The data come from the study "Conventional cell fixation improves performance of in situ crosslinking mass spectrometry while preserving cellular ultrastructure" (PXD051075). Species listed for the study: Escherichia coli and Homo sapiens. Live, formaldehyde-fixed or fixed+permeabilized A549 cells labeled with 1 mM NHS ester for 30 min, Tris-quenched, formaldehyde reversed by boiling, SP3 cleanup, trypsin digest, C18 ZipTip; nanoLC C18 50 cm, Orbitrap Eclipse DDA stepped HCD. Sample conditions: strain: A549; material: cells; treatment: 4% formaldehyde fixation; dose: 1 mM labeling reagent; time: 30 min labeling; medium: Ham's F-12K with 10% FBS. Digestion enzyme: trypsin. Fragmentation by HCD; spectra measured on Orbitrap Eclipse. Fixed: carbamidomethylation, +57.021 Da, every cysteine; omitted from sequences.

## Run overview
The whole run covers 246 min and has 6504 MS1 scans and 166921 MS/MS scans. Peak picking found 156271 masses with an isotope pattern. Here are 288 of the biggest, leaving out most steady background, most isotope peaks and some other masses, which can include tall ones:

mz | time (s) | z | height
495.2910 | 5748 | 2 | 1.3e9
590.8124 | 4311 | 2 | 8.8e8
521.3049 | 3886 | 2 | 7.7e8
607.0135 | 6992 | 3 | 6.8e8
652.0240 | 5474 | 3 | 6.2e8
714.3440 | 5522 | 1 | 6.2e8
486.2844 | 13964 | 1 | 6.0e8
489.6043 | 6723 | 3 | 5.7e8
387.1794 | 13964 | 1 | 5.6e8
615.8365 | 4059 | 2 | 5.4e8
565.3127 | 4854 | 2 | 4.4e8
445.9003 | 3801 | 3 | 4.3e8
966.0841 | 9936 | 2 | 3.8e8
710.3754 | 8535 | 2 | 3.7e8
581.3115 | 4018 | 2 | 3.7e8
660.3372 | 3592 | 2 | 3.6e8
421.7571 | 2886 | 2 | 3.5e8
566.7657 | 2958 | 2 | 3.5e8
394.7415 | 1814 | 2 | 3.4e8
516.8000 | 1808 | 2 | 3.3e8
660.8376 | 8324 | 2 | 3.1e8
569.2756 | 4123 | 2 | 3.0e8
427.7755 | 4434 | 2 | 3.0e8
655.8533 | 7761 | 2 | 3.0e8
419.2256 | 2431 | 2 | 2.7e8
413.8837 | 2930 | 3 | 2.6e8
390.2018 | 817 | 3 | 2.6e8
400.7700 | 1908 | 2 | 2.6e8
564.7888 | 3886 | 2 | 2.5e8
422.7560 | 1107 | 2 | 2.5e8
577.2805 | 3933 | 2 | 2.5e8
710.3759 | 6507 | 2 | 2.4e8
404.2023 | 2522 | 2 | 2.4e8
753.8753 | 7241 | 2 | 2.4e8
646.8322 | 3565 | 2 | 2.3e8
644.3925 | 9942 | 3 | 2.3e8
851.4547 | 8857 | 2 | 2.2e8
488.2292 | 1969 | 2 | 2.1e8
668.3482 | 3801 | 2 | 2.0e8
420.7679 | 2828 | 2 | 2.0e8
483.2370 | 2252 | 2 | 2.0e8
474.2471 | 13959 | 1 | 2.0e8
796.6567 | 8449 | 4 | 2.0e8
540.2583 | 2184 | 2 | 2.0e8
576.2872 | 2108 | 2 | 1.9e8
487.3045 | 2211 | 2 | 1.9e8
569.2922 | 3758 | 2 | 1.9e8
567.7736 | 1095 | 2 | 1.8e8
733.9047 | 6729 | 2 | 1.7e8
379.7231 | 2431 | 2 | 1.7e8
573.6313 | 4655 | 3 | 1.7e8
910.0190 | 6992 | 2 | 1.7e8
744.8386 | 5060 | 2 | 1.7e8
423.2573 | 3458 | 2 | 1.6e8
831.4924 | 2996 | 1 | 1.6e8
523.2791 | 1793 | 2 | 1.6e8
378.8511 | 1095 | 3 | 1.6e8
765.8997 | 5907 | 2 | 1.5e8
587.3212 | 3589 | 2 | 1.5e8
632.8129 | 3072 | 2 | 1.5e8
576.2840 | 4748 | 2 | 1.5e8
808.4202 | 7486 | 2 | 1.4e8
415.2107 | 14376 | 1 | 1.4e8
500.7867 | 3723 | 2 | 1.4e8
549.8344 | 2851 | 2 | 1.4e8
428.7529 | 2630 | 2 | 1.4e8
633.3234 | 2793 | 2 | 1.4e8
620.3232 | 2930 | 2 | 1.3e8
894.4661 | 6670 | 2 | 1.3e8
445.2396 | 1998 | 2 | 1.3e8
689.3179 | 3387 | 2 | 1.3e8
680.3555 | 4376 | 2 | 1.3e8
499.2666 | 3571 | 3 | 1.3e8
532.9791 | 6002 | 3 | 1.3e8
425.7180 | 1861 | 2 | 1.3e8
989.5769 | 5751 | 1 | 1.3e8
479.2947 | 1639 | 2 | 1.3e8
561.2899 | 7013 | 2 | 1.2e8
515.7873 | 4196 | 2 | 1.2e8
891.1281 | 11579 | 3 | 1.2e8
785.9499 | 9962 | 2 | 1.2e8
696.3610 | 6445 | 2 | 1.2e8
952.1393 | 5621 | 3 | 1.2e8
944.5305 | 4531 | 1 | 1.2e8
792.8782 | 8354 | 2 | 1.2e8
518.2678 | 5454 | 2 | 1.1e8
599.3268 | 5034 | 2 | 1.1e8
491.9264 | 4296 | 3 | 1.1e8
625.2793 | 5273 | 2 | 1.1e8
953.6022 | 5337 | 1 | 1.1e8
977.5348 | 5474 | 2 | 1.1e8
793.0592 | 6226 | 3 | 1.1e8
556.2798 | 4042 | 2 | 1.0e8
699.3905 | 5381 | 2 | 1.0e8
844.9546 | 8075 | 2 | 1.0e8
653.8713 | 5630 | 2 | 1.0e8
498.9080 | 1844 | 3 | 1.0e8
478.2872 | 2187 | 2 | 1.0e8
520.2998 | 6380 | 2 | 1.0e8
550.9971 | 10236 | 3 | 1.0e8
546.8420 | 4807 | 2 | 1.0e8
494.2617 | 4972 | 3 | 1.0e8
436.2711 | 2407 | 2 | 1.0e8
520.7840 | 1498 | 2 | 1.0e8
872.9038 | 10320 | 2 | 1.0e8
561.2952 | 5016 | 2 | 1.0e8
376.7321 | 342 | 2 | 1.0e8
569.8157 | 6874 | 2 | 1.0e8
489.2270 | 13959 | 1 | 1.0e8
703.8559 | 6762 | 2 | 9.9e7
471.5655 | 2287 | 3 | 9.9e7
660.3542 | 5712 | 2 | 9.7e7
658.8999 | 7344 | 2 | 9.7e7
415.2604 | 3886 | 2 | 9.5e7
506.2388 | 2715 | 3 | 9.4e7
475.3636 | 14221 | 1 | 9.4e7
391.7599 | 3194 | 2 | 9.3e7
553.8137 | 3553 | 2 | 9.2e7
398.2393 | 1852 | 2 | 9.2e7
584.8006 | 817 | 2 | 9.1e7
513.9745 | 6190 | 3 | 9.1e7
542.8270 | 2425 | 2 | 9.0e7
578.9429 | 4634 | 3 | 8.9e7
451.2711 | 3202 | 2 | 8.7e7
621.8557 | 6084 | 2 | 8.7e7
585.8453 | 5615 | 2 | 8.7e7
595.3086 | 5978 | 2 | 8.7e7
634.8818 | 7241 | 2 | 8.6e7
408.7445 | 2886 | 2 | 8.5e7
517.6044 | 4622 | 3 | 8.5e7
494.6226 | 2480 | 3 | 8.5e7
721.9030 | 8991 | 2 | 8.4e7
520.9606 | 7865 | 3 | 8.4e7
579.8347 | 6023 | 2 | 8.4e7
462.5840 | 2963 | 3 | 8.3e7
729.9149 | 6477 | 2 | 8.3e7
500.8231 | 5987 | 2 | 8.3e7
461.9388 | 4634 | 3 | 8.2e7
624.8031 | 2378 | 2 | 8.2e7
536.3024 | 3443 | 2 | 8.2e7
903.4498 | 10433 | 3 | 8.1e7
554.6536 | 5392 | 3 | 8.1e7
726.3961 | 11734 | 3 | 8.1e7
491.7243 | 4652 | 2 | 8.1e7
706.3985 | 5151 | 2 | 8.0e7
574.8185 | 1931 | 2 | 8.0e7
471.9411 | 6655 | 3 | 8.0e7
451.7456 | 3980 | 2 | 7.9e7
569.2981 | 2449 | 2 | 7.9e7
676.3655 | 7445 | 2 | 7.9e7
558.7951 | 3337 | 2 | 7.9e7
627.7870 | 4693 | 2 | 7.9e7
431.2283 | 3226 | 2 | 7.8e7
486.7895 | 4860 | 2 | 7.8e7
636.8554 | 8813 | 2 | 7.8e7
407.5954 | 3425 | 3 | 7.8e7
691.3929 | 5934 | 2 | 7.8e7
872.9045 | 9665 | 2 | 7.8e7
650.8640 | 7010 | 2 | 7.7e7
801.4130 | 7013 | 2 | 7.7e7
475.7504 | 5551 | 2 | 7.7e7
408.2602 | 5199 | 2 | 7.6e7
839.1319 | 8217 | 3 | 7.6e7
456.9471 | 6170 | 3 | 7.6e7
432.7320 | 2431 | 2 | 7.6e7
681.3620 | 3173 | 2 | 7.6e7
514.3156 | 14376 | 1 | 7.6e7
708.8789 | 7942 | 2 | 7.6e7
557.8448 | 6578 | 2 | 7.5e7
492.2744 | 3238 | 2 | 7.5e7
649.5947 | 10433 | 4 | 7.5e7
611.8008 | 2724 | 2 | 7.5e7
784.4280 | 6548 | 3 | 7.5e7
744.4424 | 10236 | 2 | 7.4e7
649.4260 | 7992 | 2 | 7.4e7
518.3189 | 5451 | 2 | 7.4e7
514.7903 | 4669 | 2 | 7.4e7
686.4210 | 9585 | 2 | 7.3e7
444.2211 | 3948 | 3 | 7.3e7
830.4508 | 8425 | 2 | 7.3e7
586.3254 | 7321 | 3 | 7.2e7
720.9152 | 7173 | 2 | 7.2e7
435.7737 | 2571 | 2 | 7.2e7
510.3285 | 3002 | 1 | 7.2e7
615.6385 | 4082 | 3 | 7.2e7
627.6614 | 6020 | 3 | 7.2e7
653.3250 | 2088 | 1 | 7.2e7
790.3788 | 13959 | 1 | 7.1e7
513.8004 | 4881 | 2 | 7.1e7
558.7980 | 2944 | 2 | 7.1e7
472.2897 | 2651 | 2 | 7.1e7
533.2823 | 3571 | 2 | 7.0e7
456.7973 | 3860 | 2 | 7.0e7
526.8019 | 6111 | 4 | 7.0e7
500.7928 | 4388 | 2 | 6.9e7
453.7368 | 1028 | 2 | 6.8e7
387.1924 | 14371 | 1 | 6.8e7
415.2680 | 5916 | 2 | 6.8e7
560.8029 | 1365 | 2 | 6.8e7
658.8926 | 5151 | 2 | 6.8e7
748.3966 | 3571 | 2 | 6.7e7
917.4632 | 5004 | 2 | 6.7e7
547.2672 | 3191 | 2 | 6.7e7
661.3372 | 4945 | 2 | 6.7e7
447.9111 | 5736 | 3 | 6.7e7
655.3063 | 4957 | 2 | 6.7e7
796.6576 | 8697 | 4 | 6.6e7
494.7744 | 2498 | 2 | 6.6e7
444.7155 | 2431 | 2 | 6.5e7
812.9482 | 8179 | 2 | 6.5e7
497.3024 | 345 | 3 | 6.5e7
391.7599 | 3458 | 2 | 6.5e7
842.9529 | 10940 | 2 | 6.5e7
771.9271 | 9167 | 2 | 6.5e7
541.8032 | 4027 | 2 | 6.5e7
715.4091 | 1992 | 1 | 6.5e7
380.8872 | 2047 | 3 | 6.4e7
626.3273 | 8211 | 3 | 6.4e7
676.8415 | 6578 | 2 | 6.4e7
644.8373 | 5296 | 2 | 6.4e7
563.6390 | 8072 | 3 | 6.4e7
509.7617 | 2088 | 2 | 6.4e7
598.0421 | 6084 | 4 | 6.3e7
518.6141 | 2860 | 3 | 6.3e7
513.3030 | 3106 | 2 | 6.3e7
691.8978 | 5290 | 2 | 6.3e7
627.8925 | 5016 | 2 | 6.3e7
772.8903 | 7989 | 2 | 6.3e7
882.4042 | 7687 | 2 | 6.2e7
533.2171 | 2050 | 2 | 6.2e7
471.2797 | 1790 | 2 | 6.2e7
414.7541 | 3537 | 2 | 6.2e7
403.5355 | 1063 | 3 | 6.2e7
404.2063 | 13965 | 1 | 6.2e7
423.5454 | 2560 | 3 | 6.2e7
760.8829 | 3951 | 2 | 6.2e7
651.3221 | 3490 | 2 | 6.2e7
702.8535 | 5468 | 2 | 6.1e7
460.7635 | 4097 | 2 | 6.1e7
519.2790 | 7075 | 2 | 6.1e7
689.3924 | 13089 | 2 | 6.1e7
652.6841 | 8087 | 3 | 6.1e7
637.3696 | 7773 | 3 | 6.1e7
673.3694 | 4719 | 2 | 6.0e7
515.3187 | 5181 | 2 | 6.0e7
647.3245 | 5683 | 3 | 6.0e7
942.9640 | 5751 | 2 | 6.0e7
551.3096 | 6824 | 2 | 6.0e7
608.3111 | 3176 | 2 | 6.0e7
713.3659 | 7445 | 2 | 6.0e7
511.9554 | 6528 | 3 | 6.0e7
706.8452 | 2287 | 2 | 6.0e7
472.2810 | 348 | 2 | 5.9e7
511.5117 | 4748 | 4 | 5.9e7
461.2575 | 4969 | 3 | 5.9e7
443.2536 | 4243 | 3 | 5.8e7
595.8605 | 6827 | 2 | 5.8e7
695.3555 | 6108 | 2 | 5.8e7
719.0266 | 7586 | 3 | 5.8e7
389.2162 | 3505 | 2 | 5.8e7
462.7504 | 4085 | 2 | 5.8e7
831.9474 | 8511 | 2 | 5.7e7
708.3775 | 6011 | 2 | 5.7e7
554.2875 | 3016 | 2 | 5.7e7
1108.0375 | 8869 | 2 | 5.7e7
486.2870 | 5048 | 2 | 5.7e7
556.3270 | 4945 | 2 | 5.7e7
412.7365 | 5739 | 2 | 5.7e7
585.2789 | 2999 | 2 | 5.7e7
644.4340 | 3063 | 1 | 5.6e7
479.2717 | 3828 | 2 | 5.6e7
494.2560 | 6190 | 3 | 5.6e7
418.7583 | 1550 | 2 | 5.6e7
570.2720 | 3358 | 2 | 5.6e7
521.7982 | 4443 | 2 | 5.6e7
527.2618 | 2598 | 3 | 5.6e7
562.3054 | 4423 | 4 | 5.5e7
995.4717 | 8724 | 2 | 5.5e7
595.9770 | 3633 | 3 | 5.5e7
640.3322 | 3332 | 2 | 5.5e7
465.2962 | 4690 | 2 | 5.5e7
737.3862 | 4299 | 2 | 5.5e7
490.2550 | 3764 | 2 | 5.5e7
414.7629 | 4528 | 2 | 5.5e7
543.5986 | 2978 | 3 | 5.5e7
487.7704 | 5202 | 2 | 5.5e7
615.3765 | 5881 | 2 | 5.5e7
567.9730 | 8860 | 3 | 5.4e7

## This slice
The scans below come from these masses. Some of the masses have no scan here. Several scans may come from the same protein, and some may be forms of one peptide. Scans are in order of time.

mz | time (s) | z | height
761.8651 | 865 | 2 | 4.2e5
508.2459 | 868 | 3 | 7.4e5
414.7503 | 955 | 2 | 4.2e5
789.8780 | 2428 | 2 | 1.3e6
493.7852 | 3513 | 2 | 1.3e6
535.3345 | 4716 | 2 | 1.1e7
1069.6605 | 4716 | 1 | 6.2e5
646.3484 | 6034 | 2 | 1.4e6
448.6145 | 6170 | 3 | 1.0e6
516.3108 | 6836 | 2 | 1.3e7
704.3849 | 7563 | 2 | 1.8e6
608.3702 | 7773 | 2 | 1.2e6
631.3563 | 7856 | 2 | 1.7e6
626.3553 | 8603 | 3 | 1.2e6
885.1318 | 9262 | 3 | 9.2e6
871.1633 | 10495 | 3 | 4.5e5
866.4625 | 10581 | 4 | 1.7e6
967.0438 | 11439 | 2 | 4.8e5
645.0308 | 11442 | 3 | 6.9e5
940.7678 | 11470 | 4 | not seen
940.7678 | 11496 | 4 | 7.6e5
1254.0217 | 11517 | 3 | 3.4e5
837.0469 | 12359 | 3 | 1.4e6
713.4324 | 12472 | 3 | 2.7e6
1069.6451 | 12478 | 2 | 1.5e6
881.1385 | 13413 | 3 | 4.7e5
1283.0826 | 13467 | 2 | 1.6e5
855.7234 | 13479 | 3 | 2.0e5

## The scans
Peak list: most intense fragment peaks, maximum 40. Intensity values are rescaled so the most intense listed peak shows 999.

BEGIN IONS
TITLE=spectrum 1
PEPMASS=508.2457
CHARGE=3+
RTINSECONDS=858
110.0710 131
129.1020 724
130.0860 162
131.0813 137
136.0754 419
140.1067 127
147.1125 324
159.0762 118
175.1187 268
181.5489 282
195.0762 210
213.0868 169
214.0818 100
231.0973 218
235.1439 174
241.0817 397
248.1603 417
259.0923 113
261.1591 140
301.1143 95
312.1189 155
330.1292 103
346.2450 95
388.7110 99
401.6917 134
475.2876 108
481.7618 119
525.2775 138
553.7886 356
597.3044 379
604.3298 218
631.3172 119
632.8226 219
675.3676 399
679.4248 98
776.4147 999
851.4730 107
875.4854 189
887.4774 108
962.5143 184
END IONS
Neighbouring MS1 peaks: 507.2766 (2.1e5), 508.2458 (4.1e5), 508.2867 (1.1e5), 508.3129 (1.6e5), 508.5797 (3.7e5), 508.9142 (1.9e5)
Best match: EEASGSSVTAEEAKK
Posterior probability: 99%
Interpreted peaks:
y1-H2O 129.1020
y1-NH3 130.0860
int(AS-CO) 131.0813
y1 147.1125
int(AS) 159.0762
a2 231.0973
b2-H2O 241.0817
b2 259.0923
b3-H2O 312.1189
b3 330.1292
y3 346.2450
y7++ 388.7110
y4 475.2876
y9++ 481.7618
y10++ 525.2775
y11++ 553.7886
y12++ 597.3044
y5 604.3298
y13++ 632.8226
y6 675.3676
y7 776.4147
y8 875.4854
y9 962.5143

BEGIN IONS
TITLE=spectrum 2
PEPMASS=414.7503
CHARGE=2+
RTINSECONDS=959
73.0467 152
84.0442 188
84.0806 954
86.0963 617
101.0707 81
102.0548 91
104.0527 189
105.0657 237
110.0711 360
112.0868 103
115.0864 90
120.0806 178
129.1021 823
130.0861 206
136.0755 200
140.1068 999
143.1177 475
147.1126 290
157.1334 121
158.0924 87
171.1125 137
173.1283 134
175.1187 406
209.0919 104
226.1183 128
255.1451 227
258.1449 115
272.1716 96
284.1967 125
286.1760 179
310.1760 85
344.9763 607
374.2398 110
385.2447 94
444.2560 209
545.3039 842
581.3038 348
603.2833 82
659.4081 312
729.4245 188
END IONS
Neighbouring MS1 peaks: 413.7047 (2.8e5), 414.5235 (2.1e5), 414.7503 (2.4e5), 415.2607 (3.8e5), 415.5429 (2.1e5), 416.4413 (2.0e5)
Best match: VK[Propionyl]TTAPR
Posterior probability: 90%
Interpreted peaks:
R-NH3 immonium 112.0868
y1-NH3 158.0924
y1 175.1187
y2-NH3 255.1451
y2 272.1716
b2 284.1967
b3 385.2447
y4 444.2560
y5 545.3039
y6 729.4245

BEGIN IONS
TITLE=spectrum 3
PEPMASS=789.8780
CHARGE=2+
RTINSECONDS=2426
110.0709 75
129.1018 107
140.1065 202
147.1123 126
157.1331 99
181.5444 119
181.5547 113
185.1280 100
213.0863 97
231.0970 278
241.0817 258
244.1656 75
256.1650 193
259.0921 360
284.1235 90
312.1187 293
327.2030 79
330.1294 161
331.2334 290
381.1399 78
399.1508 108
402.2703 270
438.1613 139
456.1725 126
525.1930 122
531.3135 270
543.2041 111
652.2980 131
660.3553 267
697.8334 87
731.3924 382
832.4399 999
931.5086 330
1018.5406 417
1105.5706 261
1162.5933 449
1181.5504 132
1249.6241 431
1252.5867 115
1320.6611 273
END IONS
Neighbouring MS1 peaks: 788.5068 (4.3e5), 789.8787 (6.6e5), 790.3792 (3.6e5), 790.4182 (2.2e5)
Compared with scan 1, the neutral mass is about 56.03 Da heavier. Recurring here: scan 1's b2, b3 and y1. Shifted by that mass: that scan's y3 to 402.2703, y4 to 531.3135, y5 to 660.3553, y6 to 731.3924, y7 to 832.4399.
Best match: EEASGSSVTAEEAK[Propionyl]K
Posterior probability: 90%
Interpreted peaks:
y1-H2O 129.1018
y1 147.1123
a2 231.0970
b2-H2O 241.0817
int(AK[Propionyl]) 256.1650
b2 259.0921
b3-H2O 312.1187
b3 330.1294
y2 331.2334
b4-H2O 399.1508
y3 402.2703
b5-H2O 456.1725
y4 531.3135
b6-H2O 543.2041
y5 660.3553
y6 731.3924
y7 832.4399
y8 931.5086
y9 1018.5406
y10 1105.5706
y11 1162.5933
y12 1249.6241
y13 1320.6611

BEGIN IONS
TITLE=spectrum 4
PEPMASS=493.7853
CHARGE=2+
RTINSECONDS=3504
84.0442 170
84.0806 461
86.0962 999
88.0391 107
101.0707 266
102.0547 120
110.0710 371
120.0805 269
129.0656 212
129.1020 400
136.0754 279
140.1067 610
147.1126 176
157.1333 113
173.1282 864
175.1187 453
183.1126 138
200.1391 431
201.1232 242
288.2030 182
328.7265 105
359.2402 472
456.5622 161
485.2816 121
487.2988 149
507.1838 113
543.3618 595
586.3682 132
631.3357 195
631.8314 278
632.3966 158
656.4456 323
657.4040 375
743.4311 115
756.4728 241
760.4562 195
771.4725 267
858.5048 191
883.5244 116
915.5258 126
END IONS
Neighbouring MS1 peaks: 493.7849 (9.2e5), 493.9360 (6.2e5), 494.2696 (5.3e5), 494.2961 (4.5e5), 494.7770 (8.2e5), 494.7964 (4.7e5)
Best match: AGSDLK[Propionyl]ALR
Posterior probability: 90%
Interpreted peaks:
L/I immonium 86.0962
D immonium 88.0391
a2 101.0707
b2 129.0656
y1 175.1187
y2 288.2030
y5++ 328.7265
y3 359.2402
y4 543.3618
y5 656.4456
y6 771.4725
y7 858.5048
y8 915.5258

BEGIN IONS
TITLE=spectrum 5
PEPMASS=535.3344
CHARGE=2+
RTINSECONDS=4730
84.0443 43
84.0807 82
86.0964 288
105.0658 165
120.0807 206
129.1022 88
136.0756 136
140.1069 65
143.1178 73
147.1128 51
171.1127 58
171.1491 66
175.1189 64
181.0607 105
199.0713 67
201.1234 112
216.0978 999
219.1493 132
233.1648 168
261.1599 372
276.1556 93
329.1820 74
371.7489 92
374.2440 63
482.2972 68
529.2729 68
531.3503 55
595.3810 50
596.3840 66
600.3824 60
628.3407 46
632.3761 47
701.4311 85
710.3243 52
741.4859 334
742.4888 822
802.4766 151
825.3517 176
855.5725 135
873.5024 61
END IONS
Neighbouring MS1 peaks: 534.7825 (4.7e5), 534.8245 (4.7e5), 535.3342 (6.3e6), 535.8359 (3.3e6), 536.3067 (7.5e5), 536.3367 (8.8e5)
Best match: SQIPLSK[Propionyl]IK
Posterior probability: 90%
Interpreted peaks:
Q-NH3 immonium 84.0443
K-NH3 immonium 84.0807
L/I immonium 86.0964
y1-H2O 129.1022
y1 147.1128
b2-NH3 199.0713
b2 216.0978
b3 329.1820
int(PLSK[Propionyl]) 482.2972
y4 531.3503
int(PLSK[Propionyl]I) 595.3810
y6 741.4859

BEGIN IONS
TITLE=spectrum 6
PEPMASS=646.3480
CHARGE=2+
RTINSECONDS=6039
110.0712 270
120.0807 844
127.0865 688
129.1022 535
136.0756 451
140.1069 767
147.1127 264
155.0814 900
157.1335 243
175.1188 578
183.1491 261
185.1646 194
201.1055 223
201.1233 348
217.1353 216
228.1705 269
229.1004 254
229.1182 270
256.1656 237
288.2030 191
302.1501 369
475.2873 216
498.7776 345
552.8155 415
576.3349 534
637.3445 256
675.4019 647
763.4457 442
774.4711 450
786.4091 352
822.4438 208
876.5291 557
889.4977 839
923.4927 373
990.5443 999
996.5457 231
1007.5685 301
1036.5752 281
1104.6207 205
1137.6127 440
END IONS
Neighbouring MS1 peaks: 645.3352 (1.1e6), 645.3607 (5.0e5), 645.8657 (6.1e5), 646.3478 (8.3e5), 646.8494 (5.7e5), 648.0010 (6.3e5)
Best match: GPFTDVVTTNLK
Posterior probability: 99%
Interpreted peaks:
F immonium 120.0807
a2 127.0865
y1-H2O 129.1022
y1 147.1127
b2 155.0814
int(VT) 201.1233
b3 302.1501
y4 475.2873
y5 576.3349
precursor-H2O++ 637.3445
y6 675.4019
y7 774.4711
y8 889.4977
y9 990.5443
y10 1137.6127

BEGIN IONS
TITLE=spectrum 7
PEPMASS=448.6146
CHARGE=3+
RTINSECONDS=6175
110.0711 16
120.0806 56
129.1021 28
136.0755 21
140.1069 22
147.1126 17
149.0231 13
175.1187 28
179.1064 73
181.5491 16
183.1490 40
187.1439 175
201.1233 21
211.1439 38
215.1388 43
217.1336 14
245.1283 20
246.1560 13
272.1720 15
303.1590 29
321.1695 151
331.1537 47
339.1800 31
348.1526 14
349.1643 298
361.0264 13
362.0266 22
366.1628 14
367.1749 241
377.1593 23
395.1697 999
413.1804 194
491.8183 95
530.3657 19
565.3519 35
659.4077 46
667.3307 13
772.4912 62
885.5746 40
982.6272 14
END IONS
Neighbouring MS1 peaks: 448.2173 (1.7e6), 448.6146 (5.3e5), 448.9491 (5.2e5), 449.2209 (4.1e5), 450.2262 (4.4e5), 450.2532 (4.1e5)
Best match: TLFPLIEAKK[Propionyl]K
Posterior probability: 45%
Not ruled out: TLFPLIEAK[Propionyl]KK (45%)
The doubt is over which residue is modified.
Interpreted peaks for the first candidate:
F immonium 120.0806
y1-H2O 129.1021
y1 147.1126
a2 187.1439
b2 215.1388
y8++ 491.8183
y4 530.3657
y9++ 565.3519
y5 659.4077
y6 772.4912
y7 885.5746
y8 982.6272

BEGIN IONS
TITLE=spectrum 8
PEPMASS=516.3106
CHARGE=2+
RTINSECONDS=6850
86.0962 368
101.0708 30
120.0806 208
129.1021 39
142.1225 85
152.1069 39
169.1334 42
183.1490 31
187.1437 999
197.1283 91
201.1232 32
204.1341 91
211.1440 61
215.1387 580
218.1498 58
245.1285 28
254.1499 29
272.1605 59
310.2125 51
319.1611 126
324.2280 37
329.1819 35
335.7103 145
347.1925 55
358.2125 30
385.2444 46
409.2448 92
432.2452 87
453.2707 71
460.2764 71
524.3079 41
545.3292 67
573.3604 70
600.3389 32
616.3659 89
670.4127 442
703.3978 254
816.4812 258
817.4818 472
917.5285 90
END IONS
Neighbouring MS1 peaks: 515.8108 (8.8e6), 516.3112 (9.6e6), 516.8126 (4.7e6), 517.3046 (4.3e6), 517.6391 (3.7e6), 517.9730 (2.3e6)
Best match: TLFPLIEAK
Posterior probability: 99%
Interpreted peaks:
L/I immonium 86.0962
F immonium 120.0806
y1-H2O 129.1021
int(PL-CO) 183.1490
a2 187.1437
b2-H2O 197.1283
y2-NH3 201.1232
int(PL) 211.1440
b2 215.1387
y2 218.1498
int(FP) 245.1285
int(PLI) 324.2280
y3-H2O 329.1819
y6++ 335.7103
y3 347.1925
int(LFP) 358.2125
y7++ 409.2448
int(PLIE) 453.2707
y4 460.2764
int(PLIEA) 524.3079
y5 573.3604
y6 670.4127
y7 817.4818
Probable co-eluting peptide: LTLSALLDGK/2 at m/z 515.81, with y2 204.1341, y3 319.1611, y4 432.2452, y5 545.3292, y6 616.3659, y7 703.3978, y8 816.4812, y9 917.5285

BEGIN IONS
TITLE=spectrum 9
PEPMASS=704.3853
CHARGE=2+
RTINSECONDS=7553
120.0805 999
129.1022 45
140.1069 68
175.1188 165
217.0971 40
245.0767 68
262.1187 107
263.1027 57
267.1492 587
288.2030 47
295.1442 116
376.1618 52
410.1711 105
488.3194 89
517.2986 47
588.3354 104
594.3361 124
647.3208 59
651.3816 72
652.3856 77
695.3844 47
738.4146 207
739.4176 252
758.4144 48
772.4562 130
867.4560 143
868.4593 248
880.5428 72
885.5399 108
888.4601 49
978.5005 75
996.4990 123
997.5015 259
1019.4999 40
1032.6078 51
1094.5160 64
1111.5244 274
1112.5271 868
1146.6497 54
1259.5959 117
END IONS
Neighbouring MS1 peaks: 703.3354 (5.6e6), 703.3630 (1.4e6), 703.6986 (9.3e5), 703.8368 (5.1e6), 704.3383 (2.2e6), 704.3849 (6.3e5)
Best match: FNNFLK[Propionyl]ALQEK
Posterior probability: 75%
Not ruled out: something else (25%)
Interpreted peaks:
F immonium 120.0805
y1-H2O 129.1022
b2 262.1187
b3 376.1618
y4 517.2986
y5 588.3354
precursor-H2O++ 695.3844
y6 772.4562
y7 885.5399
y8 1032.6078
y9 1146.6497

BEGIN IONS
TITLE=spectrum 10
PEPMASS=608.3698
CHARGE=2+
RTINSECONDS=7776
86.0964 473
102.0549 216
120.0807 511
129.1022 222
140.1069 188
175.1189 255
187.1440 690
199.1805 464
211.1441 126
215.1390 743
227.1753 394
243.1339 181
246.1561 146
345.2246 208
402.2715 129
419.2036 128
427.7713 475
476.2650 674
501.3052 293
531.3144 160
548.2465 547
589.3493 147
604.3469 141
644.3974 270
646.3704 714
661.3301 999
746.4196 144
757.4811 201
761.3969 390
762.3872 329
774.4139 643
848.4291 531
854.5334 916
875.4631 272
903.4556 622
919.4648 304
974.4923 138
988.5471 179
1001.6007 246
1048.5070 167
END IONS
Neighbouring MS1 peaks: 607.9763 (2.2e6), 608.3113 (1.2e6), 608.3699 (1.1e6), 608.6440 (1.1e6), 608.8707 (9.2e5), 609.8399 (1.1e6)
Compared with scan 8, the neutral mass is about 184.12 Da heavier. The peaks in common include scan 8's b2. Moved by the same mass: that scan's y2 to 402.2715 (y3 here), y3 to 531.3144 (y4 here), y4 to 644.3974 (y5 here), y5 to 757.4811 (y6 here), y6 to 854.5334 (y7 here).
Best match: TLFPLIEAK[Propionyl]K
Posterior probability: 85%
Not ruled out: something else (15%)
Interpreted peaks:
L/I immonium 86.0964
E immonium 102.0549
F immonium 120.0807
y1-H2O 129.1022
a2 187.1440
b2 215.1390
y3 402.2715
y7++ 427.7713
y8++ 501.3052
y4 531.3144
y5 644.3974
y6 757.4811
y7 854.5334
y8 1001.6007

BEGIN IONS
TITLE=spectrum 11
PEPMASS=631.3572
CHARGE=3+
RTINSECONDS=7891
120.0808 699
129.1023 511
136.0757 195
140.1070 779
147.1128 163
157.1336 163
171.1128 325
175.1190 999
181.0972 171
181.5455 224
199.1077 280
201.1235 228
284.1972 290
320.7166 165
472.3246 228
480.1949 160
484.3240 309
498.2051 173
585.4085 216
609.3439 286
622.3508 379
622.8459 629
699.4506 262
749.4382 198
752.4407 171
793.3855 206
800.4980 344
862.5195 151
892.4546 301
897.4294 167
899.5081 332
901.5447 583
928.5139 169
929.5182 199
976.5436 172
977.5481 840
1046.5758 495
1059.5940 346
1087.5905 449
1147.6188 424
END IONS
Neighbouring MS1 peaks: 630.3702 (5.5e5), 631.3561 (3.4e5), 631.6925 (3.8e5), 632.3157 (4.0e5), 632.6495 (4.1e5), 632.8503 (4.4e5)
Best match: FKGPFTDVVTTNLK[Propionyl]LR
Posterior probability: 90%
Interpreted peaks:
F immonium 120.0808
y1 175.1190
y3 472.3246
y4 585.4085
y5 699.4506
b7 793.3855
y6 800.4980
b8 892.4546
y7 901.5447

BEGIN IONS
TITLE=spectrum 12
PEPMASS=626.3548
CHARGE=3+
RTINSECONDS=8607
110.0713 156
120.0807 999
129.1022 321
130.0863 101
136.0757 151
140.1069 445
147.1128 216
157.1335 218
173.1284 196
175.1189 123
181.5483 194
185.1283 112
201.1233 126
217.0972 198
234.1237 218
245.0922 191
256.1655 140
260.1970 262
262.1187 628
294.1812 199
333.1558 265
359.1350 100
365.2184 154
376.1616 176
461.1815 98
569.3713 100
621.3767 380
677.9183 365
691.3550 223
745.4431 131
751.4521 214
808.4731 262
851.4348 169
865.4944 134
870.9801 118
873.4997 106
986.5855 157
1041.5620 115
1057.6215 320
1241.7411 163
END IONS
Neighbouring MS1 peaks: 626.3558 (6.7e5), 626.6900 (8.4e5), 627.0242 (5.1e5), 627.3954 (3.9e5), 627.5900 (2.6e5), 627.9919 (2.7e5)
Best match: FNNFLK[Propionyl]ALQEKVEIK
Posterior probability: 90%
Interpreted peaks:
F immonium 120.0807
y1-H2O 129.1022
y1-NH3 130.0863
y1 147.1128
int(AL-CO) 157.1335
int(AL) 185.1283
a2 234.1237
b2-NH3 245.0922
int(K[Propionyl]A) 256.1655
y2 260.1970
b2 262.1187
b3-NH3 359.1350
b3 376.1616
y10++ 621.3767
y11++ 677.9183
y6 745.4431
y12++ 751.4521
y13++ 808.4731
y14++ 865.4944
y7 873.4997
y8 986.5855
y9 1057.6215
y10 1241.7411

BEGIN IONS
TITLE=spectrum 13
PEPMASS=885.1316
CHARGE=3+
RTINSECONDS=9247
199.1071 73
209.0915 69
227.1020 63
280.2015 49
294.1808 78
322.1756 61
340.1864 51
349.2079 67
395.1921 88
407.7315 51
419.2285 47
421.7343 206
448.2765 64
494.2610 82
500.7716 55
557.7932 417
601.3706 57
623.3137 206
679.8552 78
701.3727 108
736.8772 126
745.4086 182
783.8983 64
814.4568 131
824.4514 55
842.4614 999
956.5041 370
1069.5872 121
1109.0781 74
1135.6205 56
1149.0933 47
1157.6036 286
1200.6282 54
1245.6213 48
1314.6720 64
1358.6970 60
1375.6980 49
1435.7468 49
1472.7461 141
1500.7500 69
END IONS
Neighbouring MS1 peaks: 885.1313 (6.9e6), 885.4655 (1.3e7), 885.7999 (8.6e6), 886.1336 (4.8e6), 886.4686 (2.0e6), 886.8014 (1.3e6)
Best match: EPLPPIQQHIWNMLNPPAEVTTK
Posterior probability: 99%
Interpreted peaks:
a2 199.1071
b2-H2O 209.0915
b2 227.1020
b3-H2O 322.1756
b3 340.1864
y3 349.2079
int(PPAE) 395.1921
b4-H2O 419.2285
y8++ 421.7343
y4 448.2765
int(PPAEV) 494.2610
int(PPIQQH) 701.3727
y7 745.4086
b13-H2O++ 783.8983
y8-H2O 824.4514
y8 842.4614
y9 956.5041
y10 1069.5872
y19++ 1109.0781
b10-H2O 1135.6205
y20-NH3++ 1149.0933
y20++ 1157.6036
y11 1200.6282
b22-NH3++ 1245.6213
y12 1314.6720
b12-H2O 1435.7468
y13 1500.7500

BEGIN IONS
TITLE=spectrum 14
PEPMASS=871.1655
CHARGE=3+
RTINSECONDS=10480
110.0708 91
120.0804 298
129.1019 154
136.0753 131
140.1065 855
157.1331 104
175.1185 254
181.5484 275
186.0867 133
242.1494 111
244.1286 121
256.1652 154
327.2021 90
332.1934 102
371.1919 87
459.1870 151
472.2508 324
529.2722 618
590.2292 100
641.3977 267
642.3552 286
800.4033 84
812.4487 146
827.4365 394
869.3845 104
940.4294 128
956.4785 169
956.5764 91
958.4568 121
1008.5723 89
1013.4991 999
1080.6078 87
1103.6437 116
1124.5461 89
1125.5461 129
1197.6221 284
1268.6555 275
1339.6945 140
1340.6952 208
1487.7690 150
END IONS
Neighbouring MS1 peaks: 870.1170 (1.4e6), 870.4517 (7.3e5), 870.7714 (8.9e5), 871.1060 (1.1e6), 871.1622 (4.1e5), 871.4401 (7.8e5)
Best match: K[Propionyl]QEIEKPVAVSELFTTLPIVQGK at M+1
Posterior probability: 35%
Not ruled out: KQEIEK[Propionyl]PVAVSELFTTLPIVQGK at M+1 (5%); something else (60%)
The doubt is over which residue is modified.
Interpreted peaks for the first candidate:
F immonium 120.0804
y1-H2O 129.1019
a1 157.1331
y3 332.1934
y6 641.3977
b6 812.4487
y9 956.5764
b8 1008.5723
y10 1103.6437

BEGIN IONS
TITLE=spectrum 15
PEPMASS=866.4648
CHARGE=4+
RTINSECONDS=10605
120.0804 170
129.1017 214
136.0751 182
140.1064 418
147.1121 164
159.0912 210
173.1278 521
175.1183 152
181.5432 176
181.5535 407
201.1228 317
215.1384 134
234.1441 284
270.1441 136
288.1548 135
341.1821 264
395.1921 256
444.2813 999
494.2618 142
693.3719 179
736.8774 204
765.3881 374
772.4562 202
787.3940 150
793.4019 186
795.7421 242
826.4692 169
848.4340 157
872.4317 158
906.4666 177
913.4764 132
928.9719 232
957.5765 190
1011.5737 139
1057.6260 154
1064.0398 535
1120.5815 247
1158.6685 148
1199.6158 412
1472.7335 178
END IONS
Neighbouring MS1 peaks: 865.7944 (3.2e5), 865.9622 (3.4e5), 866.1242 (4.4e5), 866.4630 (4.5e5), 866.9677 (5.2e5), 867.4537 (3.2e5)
Best match: EPLPPIQQHIWNMLNPPAEVTTK[Propionyl]SQIPLSK
Posterior probability: 40%
Not ruled out: something else (60%)
Interpreted peaks:
y1-H2O 129.1017
y1 147.1121
W immonium 159.0912
y2 234.1441
int(PPAE) 395.1921
y4 444.2813
int(PPAEV) 494.2618
y7 772.4562
y15++ 826.4692
b15++ 906.4666
y9 1057.6260
y10 1158.6685

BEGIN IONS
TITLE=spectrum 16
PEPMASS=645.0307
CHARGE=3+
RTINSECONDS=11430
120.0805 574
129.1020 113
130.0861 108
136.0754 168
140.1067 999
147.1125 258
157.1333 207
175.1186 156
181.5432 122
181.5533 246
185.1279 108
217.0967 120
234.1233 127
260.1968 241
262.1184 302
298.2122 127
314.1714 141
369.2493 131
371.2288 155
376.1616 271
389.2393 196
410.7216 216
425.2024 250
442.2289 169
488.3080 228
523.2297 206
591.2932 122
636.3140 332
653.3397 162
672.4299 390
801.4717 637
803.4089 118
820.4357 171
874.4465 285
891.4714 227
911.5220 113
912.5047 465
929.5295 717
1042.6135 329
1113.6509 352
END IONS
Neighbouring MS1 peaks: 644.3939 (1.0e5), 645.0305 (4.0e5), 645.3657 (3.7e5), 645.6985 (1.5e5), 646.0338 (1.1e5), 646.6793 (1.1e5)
Relative to scan 12, the neutral mass is about 56.03 Da heavier. Recurring here: that scan's b2, b3, y1 and y2. Moved by the same mass: that scan's y6 to 801.4717, y7 to 929.5295, y8 to 1042.6135, y9 to 1113.6509.
Best match: FNNFLK[Propionyl]ALQEK[Propionyl]VEIK
Posterior probability: 90%
Interpreted peaks:
F immonium 120.0805
y1-H2O 129.1020
y1-NH3 130.0861
y1 147.1125
int(AL-CO) 157.1333
int(AL) 185.1279
a2 234.1233
y2 260.1968
b2 262.1184
int(LK[Propionyl]) 298.2122
int(EK[Propionyl]) 314.1714
int(LK[Propionyl]A) 369.2493
y3-H2O 371.2288
b3 376.1616
y3 389.2393
b6++ 410.7216
int(QEK[Propionyl]) 442.2289
y4 488.3080
b4 523.2297
b5 636.3140
y5 672.4299
y6 801.4717
b6-NH3 803.4089
b6 820.4357
b7-NH3 874.4465
b7 891.4714
y7-H2O 911.5220
y7-NH3 912.5047
y7 929.5295
y8 1042.6135
y9 1113.6509

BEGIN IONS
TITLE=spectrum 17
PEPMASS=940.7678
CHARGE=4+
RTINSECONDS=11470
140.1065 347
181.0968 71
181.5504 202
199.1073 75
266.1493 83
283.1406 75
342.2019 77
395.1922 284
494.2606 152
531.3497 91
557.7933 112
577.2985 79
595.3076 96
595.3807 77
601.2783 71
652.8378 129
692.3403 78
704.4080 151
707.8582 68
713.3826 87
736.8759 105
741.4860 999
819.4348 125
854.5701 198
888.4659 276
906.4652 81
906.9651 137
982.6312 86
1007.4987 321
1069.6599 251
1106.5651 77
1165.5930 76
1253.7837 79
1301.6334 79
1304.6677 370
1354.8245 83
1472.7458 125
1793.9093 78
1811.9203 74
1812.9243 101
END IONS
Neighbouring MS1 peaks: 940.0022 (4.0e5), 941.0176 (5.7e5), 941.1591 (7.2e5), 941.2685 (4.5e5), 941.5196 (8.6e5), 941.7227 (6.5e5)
Best match: EPLPPIQQHIWNMLNPPAEVTTK[Propionyl]SQIPLSK[Propionyl]IK
Posterior probability: 40%
Not ruled out: something else (60%)
Interpreted peaks:
a2 199.1073
int(PPA) 266.1493
int(PPAE) 395.1922
int(PPAEV) 494.2606
y4 531.3497
int(PPAEVT) 595.3076
int(PLSK[Propionyl]I) 595.3807
y6 741.4860
y7 854.5701
b15++ 906.4652
b15++ isotope 906.9651
y8 982.6312
y9 1069.6599
y10 1253.7837
y11 1354.8245
b15-H2O 1793.9093
b15 1811.9203
b15 isotope 1812.9243

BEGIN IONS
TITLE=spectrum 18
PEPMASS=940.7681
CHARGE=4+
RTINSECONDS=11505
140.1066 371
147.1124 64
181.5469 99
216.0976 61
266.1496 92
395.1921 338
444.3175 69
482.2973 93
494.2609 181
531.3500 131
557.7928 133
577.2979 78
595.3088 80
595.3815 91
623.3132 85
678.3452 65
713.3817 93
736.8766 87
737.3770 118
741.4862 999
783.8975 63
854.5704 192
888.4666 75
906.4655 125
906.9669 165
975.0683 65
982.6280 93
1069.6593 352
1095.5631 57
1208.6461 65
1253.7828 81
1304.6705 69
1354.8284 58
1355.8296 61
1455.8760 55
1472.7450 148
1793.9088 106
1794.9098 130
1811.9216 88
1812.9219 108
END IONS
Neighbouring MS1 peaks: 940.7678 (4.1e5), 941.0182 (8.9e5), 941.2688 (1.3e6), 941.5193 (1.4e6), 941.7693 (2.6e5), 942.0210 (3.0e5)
Best match: EPLPPIQQHIWNMLNPPAEVTTK[Propionyl]SQIPLSK[Propionyl]IK
Posterior probability: 40%
Not ruled out: something else (60%)
Interpreted peaks:
y1 147.1124
int(SQ) 216.0976
int(PPA) 266.1496
int(PPAE) 395.1921
y3 444.3175
int(PLSK[Propionyl]) 482.2973
int(PPAEV) 494.2609
y4 531.3500
int(PPAEVT) 595.3088
int(PLSK[Propionyl]I) 595.3815
y6 741.4862
b13-H2O++ 783.8975
y7 854.5704
b15++ 906.4655
b15++ isotope 906.9669
y17++ 975.0683
y8 982.6280
y9 1069.6593
y10 1253.7828
y11 1354.8284
y11 isotope 1355.8296
y12 1455.8760
b15-H2O 1793.9088
b15-NH3 1794.9098
b15 1811.9216
b15 isotope 1812.9219

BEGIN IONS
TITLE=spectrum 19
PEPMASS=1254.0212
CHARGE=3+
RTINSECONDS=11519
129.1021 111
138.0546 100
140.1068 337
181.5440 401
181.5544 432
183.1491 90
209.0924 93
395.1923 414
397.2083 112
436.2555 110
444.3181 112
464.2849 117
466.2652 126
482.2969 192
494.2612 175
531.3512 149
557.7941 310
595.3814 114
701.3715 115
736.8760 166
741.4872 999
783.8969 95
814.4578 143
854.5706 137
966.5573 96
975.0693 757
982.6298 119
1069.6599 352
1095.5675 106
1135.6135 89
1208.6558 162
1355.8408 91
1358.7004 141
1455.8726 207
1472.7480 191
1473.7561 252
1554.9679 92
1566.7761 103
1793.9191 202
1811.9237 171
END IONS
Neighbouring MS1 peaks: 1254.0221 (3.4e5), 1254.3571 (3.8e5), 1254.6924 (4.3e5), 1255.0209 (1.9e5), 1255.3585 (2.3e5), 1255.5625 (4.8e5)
Best match: EPLPPIQQHIWNMLNPPAEVTTK[Propionyl]SQIPLSK[Propionyl]IK
Posterior probability: 40%
Not ruled out: something else (60%)
Interpreted peaks:
y1-H2O 129.1021
b2-H2O 209.0924
int(PPAE) 395.1923
int(PAEV) 397.2083
int(PPIQ) 436.2555
y3 444.3181
int(PLSK[Propionyl]) 482.2969
int(PPAEV) 494.2612
y4 531.3512
int(PLSK[Propionyl]I) 595.3814
int(PPIQQH) 701.3715
y6 741.4872
b13-H2O++ 783.8969
y7 854.5706
y17-NH3++ 966.5573
y17++ 975.0693
y8 982.6298
y9 1069.6599
y12 1455.8726
b13-H2O 1566.7761
b15-H2O 1793.9191
b15 1811.9237

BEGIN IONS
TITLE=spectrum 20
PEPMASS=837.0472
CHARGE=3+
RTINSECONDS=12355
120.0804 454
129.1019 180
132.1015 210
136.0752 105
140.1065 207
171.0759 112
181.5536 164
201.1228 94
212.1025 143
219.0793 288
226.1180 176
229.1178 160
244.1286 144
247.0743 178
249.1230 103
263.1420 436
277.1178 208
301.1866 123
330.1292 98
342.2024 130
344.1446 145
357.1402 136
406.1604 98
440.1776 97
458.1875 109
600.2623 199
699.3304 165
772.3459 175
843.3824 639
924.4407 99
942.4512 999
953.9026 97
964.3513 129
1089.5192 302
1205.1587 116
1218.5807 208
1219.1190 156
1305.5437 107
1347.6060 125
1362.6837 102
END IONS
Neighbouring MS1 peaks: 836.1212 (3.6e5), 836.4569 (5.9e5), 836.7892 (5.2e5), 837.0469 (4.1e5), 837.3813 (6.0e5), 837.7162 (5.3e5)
Best match: DKPSGDTAAVFEEGGDVDDLLDMI
Posterior probability: 90%
Interpreted peaks:
F immonium 120.0804
y1 132.1015
int(DL-CO) 201.1228
int(DM-CO) 219.0793
b2-H2O 226.1180
int(DL) 229.1178
b2 244.1286
int(DM) 247.0743
int(FE-CO) 249.1230
y2 263.1420
int(FE) 277.1178
int(DVD) 330.1292
int(DLL) 342.2024
int(DDL) 344.1446
int(PSGD) 357.1402
int(FEE) 406.1604
int(PSGDT) 458.1875
b6 600.2623
b8 772.3459
b9 843.3824
b10-H2O 924.4407
b10 942.4512
b11 1089.5192
b13 1347.6060

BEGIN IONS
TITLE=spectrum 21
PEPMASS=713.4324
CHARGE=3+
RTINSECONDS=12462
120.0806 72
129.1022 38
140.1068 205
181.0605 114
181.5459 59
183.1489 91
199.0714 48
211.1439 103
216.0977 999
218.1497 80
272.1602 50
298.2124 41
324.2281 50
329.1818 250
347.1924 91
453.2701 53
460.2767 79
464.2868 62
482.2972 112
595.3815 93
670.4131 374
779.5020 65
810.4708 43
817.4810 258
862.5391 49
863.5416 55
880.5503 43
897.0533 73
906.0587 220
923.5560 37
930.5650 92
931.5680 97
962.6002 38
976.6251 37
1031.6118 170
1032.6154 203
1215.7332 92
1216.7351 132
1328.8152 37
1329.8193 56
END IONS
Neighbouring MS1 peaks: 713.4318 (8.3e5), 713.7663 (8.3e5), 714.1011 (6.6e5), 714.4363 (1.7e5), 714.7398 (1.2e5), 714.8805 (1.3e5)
Against scan 5, this peptide measures about 1068.62 Da heavier. The peaks in common include scan 5's b2 and b3. Moved by the same mass: that scan's y1 to 1215.7332 (y10 here).
Best match: SQIPLSK[Propionyl]IK[Propionyl]TLFPLIEAK
Posterior probability: 90%
Interpreted peaks:
F immonium 120.0806
y1-H2O 129.1022
int(IP-CO) 183.1489
b2-NH3 199.0714
int(IP) 211.1439
b2 216.0977
y2 218.1497
int(SK[Propionyl]) 272.1602
int(K[Propionyl]I) 298.2124
int(IPL) 324.2281
b3 329.1818
y3 347.1924
int(PLIE) 453.2701
y4 460.2767
int(PLSK[Propionyl]) 482.2972
int(PLSK[Propionyl]I) 595.3815
y6 670.4131
int(PLSK[Propionyl]IK[Propionyl]) 779.5020
b7 810.4708
y7 817.4810
b8 923.5560
y8 930.5650
y8 isotope 931.5680
y9 1031.6118
y9 isotope 1032.6154
y10 1215.7332
y10 isotope 1216.7351
y11 1328.8152
y11 isotope 1329.8193

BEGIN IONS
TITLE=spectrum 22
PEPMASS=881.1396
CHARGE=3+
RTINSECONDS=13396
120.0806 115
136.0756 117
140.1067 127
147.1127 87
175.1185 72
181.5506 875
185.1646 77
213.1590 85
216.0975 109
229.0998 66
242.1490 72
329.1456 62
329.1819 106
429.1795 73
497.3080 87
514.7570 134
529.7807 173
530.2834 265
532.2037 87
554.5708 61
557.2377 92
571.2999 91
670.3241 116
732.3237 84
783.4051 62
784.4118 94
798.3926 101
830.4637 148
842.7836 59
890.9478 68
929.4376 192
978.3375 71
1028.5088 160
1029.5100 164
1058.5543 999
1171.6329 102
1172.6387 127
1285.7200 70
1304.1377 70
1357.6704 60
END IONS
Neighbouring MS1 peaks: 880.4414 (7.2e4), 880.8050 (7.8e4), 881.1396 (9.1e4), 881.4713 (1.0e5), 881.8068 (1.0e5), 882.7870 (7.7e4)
Best match: ESLDDRGRVISELLTPLQAELMR
Posterior probability: 90%
Interpreted peaks:
y1 175.1185
int(VI-CO) 185.1646
int(VI) 213.1590
int(LQ) 242.1490
int(QAE) 329.1456
b9++ 514.7570
y9++ 529.7807
b10++ 571.2999
b12-H2O++ 670.3241
b14-H2O++ 783.4051
b8 929.4376
b9 1028.5088
b9 isotope 1029.5100
y9 1058.5543
y10 1171.6329
y10 isotope 1172.6387
b12 1357.6704

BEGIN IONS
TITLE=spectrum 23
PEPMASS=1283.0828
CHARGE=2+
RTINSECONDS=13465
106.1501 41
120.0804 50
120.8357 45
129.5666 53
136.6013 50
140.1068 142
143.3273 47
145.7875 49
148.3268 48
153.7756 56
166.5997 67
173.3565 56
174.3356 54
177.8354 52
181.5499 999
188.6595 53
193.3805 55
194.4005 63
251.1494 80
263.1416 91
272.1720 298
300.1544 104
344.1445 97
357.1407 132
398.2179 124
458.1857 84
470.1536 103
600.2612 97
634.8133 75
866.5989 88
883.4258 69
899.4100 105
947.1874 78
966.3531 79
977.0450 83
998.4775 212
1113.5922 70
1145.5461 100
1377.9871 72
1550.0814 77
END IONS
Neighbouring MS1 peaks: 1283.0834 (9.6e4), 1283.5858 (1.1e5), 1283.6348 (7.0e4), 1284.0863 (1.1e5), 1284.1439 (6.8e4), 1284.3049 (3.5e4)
Best match: not identified

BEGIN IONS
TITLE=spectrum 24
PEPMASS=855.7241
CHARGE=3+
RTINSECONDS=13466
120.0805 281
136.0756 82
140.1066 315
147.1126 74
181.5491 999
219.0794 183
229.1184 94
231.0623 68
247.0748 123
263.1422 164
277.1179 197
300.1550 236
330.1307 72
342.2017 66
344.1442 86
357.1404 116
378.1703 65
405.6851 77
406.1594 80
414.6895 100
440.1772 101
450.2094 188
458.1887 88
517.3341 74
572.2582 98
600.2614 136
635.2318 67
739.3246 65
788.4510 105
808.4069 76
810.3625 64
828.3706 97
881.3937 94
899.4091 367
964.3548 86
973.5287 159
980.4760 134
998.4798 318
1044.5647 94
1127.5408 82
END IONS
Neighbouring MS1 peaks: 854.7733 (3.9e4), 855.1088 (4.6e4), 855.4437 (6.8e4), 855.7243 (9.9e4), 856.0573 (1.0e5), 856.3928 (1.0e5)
Best match: DK[Propionyl]PSGDTAAVFEEGGDVDDLLDMI
Posterior probability: 40%
Not ruled out: something else (60%)
Interpreted peaks:
F immonium 120.0805
y2 263.1422
b2 300.1550
int(DVD) 330.1307
int(DLL) 342.2017
int(DDL) 344.1442
int(PSGD) 357.1404
y3 378.1703
b8-H2O++ 405.6851
int(FEE) 406.1594
b8++ 414.6895
b9++ 450.2094
int(PSGDT) 458.1887
b7-H2O 739.3246
b8-H2O 810.3625
b8 828.3706
b9-H2O 881.3937
b9 899.4091
b10-H2O 980.4760
b10 998.4798
b11-H2O 1127.5408

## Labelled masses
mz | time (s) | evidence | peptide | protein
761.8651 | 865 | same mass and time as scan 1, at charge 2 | EEASGSSVTAEEAKK | XRCC5
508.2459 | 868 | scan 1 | EEASGSSVTAEEAKK | XRCC5
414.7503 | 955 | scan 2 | VK[Propionyl]TTAPR | VAPA (or a close relative)
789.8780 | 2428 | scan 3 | EEASGSSVTAEEAK[Propionyl]K | XRCC5
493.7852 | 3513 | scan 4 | AGSDLK[Propionyl]ALR | RPP30
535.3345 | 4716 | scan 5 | SQIPLSK[Propionyl]IK | XRCC5
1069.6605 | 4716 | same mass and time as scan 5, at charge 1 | SQIPLSK[Propionyl]IK | XRCC5
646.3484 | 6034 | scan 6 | GPFTDVVTTNLK | VAPA (or a close relative)
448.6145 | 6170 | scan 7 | TLFPLIEAKK[Propionyl]K (site uncertain) | XRCC5
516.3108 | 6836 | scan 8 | TLFPLIEAK | XRCC5
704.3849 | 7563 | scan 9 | FNNFLK[Propionyl]ALQEK (uncertain) | XRCC5, if the peptide is right
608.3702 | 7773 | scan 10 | TLFPLIEAK[Propionyl]K | XRCC5
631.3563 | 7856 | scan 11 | FKGPFTDVVTTNLK[Propionyl]LR | VAPA
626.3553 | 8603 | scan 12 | FNNFLK[Propionyl]ALQEKVEIK | XRCC5
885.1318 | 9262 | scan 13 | EPLPPIQQHIWNMLNPPAEVTTK | XRCC5
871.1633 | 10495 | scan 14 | K[Propionyl]QEIEKPVAVSELFTTLPIVQGK at M+1 (only a guess) | RPP30, if the peptide is right
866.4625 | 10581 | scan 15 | EPLPPIQQHIWNMLNPPAEVTTK[Propionyl]SQIPLSK (only a guess) | XRCC5, if the peptide is right
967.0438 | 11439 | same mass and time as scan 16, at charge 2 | FNNFLK[Propionyl]ALQEK[Propionyl]VEIK | XRCC5
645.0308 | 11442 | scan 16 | FNNFLK[Propionyl]ALQEK[Propionyl]VEIK | XRCC5
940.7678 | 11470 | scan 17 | EPLPPIQQHIWNMLNPPAEVTTK[Propionyl]SQIPLSK[Propionyl]IK (only a guess) | XRCC5, if the peptide is right
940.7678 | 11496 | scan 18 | EPLPPIQQHIWNMLNPPAEVTTK[Propionyl]SQIPLSK[Propionyl]IK (only a guess) | XRCC5, if the peptide is right
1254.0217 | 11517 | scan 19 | EPLPPIQQHIWNMLNPPAEVTTK[Propionyl]SQIPLSK[Propionyl]IK (only a guess) | XRCC5, if the peptide is right
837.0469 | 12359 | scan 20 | DKPSGDTAAVFEEGGDVDDLLDMI | XRCC5
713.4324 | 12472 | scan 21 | SQIPLSK[Propionyl]IK[Propionyl]TLFPLIEAK | XRCC5
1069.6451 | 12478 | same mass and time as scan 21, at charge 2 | SQIPLSK[Propionyl]IK[Propionyl]TLFPLIEAK | XRCC5
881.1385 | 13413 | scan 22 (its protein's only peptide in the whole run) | ESLDDRGRVISELLTPLQAELMR | PRAMEF22 (rests on one peptide)
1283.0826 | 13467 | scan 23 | unknown | -
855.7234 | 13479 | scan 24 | DK[Propionyl]PSGDTAAVFEEGGDVDDLLDMI (only a guess) | XRCC5, if the peptide is right

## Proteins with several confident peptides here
- Scans 1, 3, 5, 7, 8, 10, 12, 13, 16, 20 and 21: 9 peptides of X-ray repair cross-complementing protein 5 (XRCC5, P13010). These scans cover residues 503-545, 655-669, 689-703 and 709-732 of its 732 residues. Scans 9, 15, 17, 18, 19 and 24 may belong here too.
- Scans 2, 6 and 11: 3 peptides of Vesicle-associated membrane protein-associated protein A (VAPA, Q9P0L0). These scans cover residues 25-40 and 51-57 of its 249 residues. 2 of the peptides could also come from a close relative.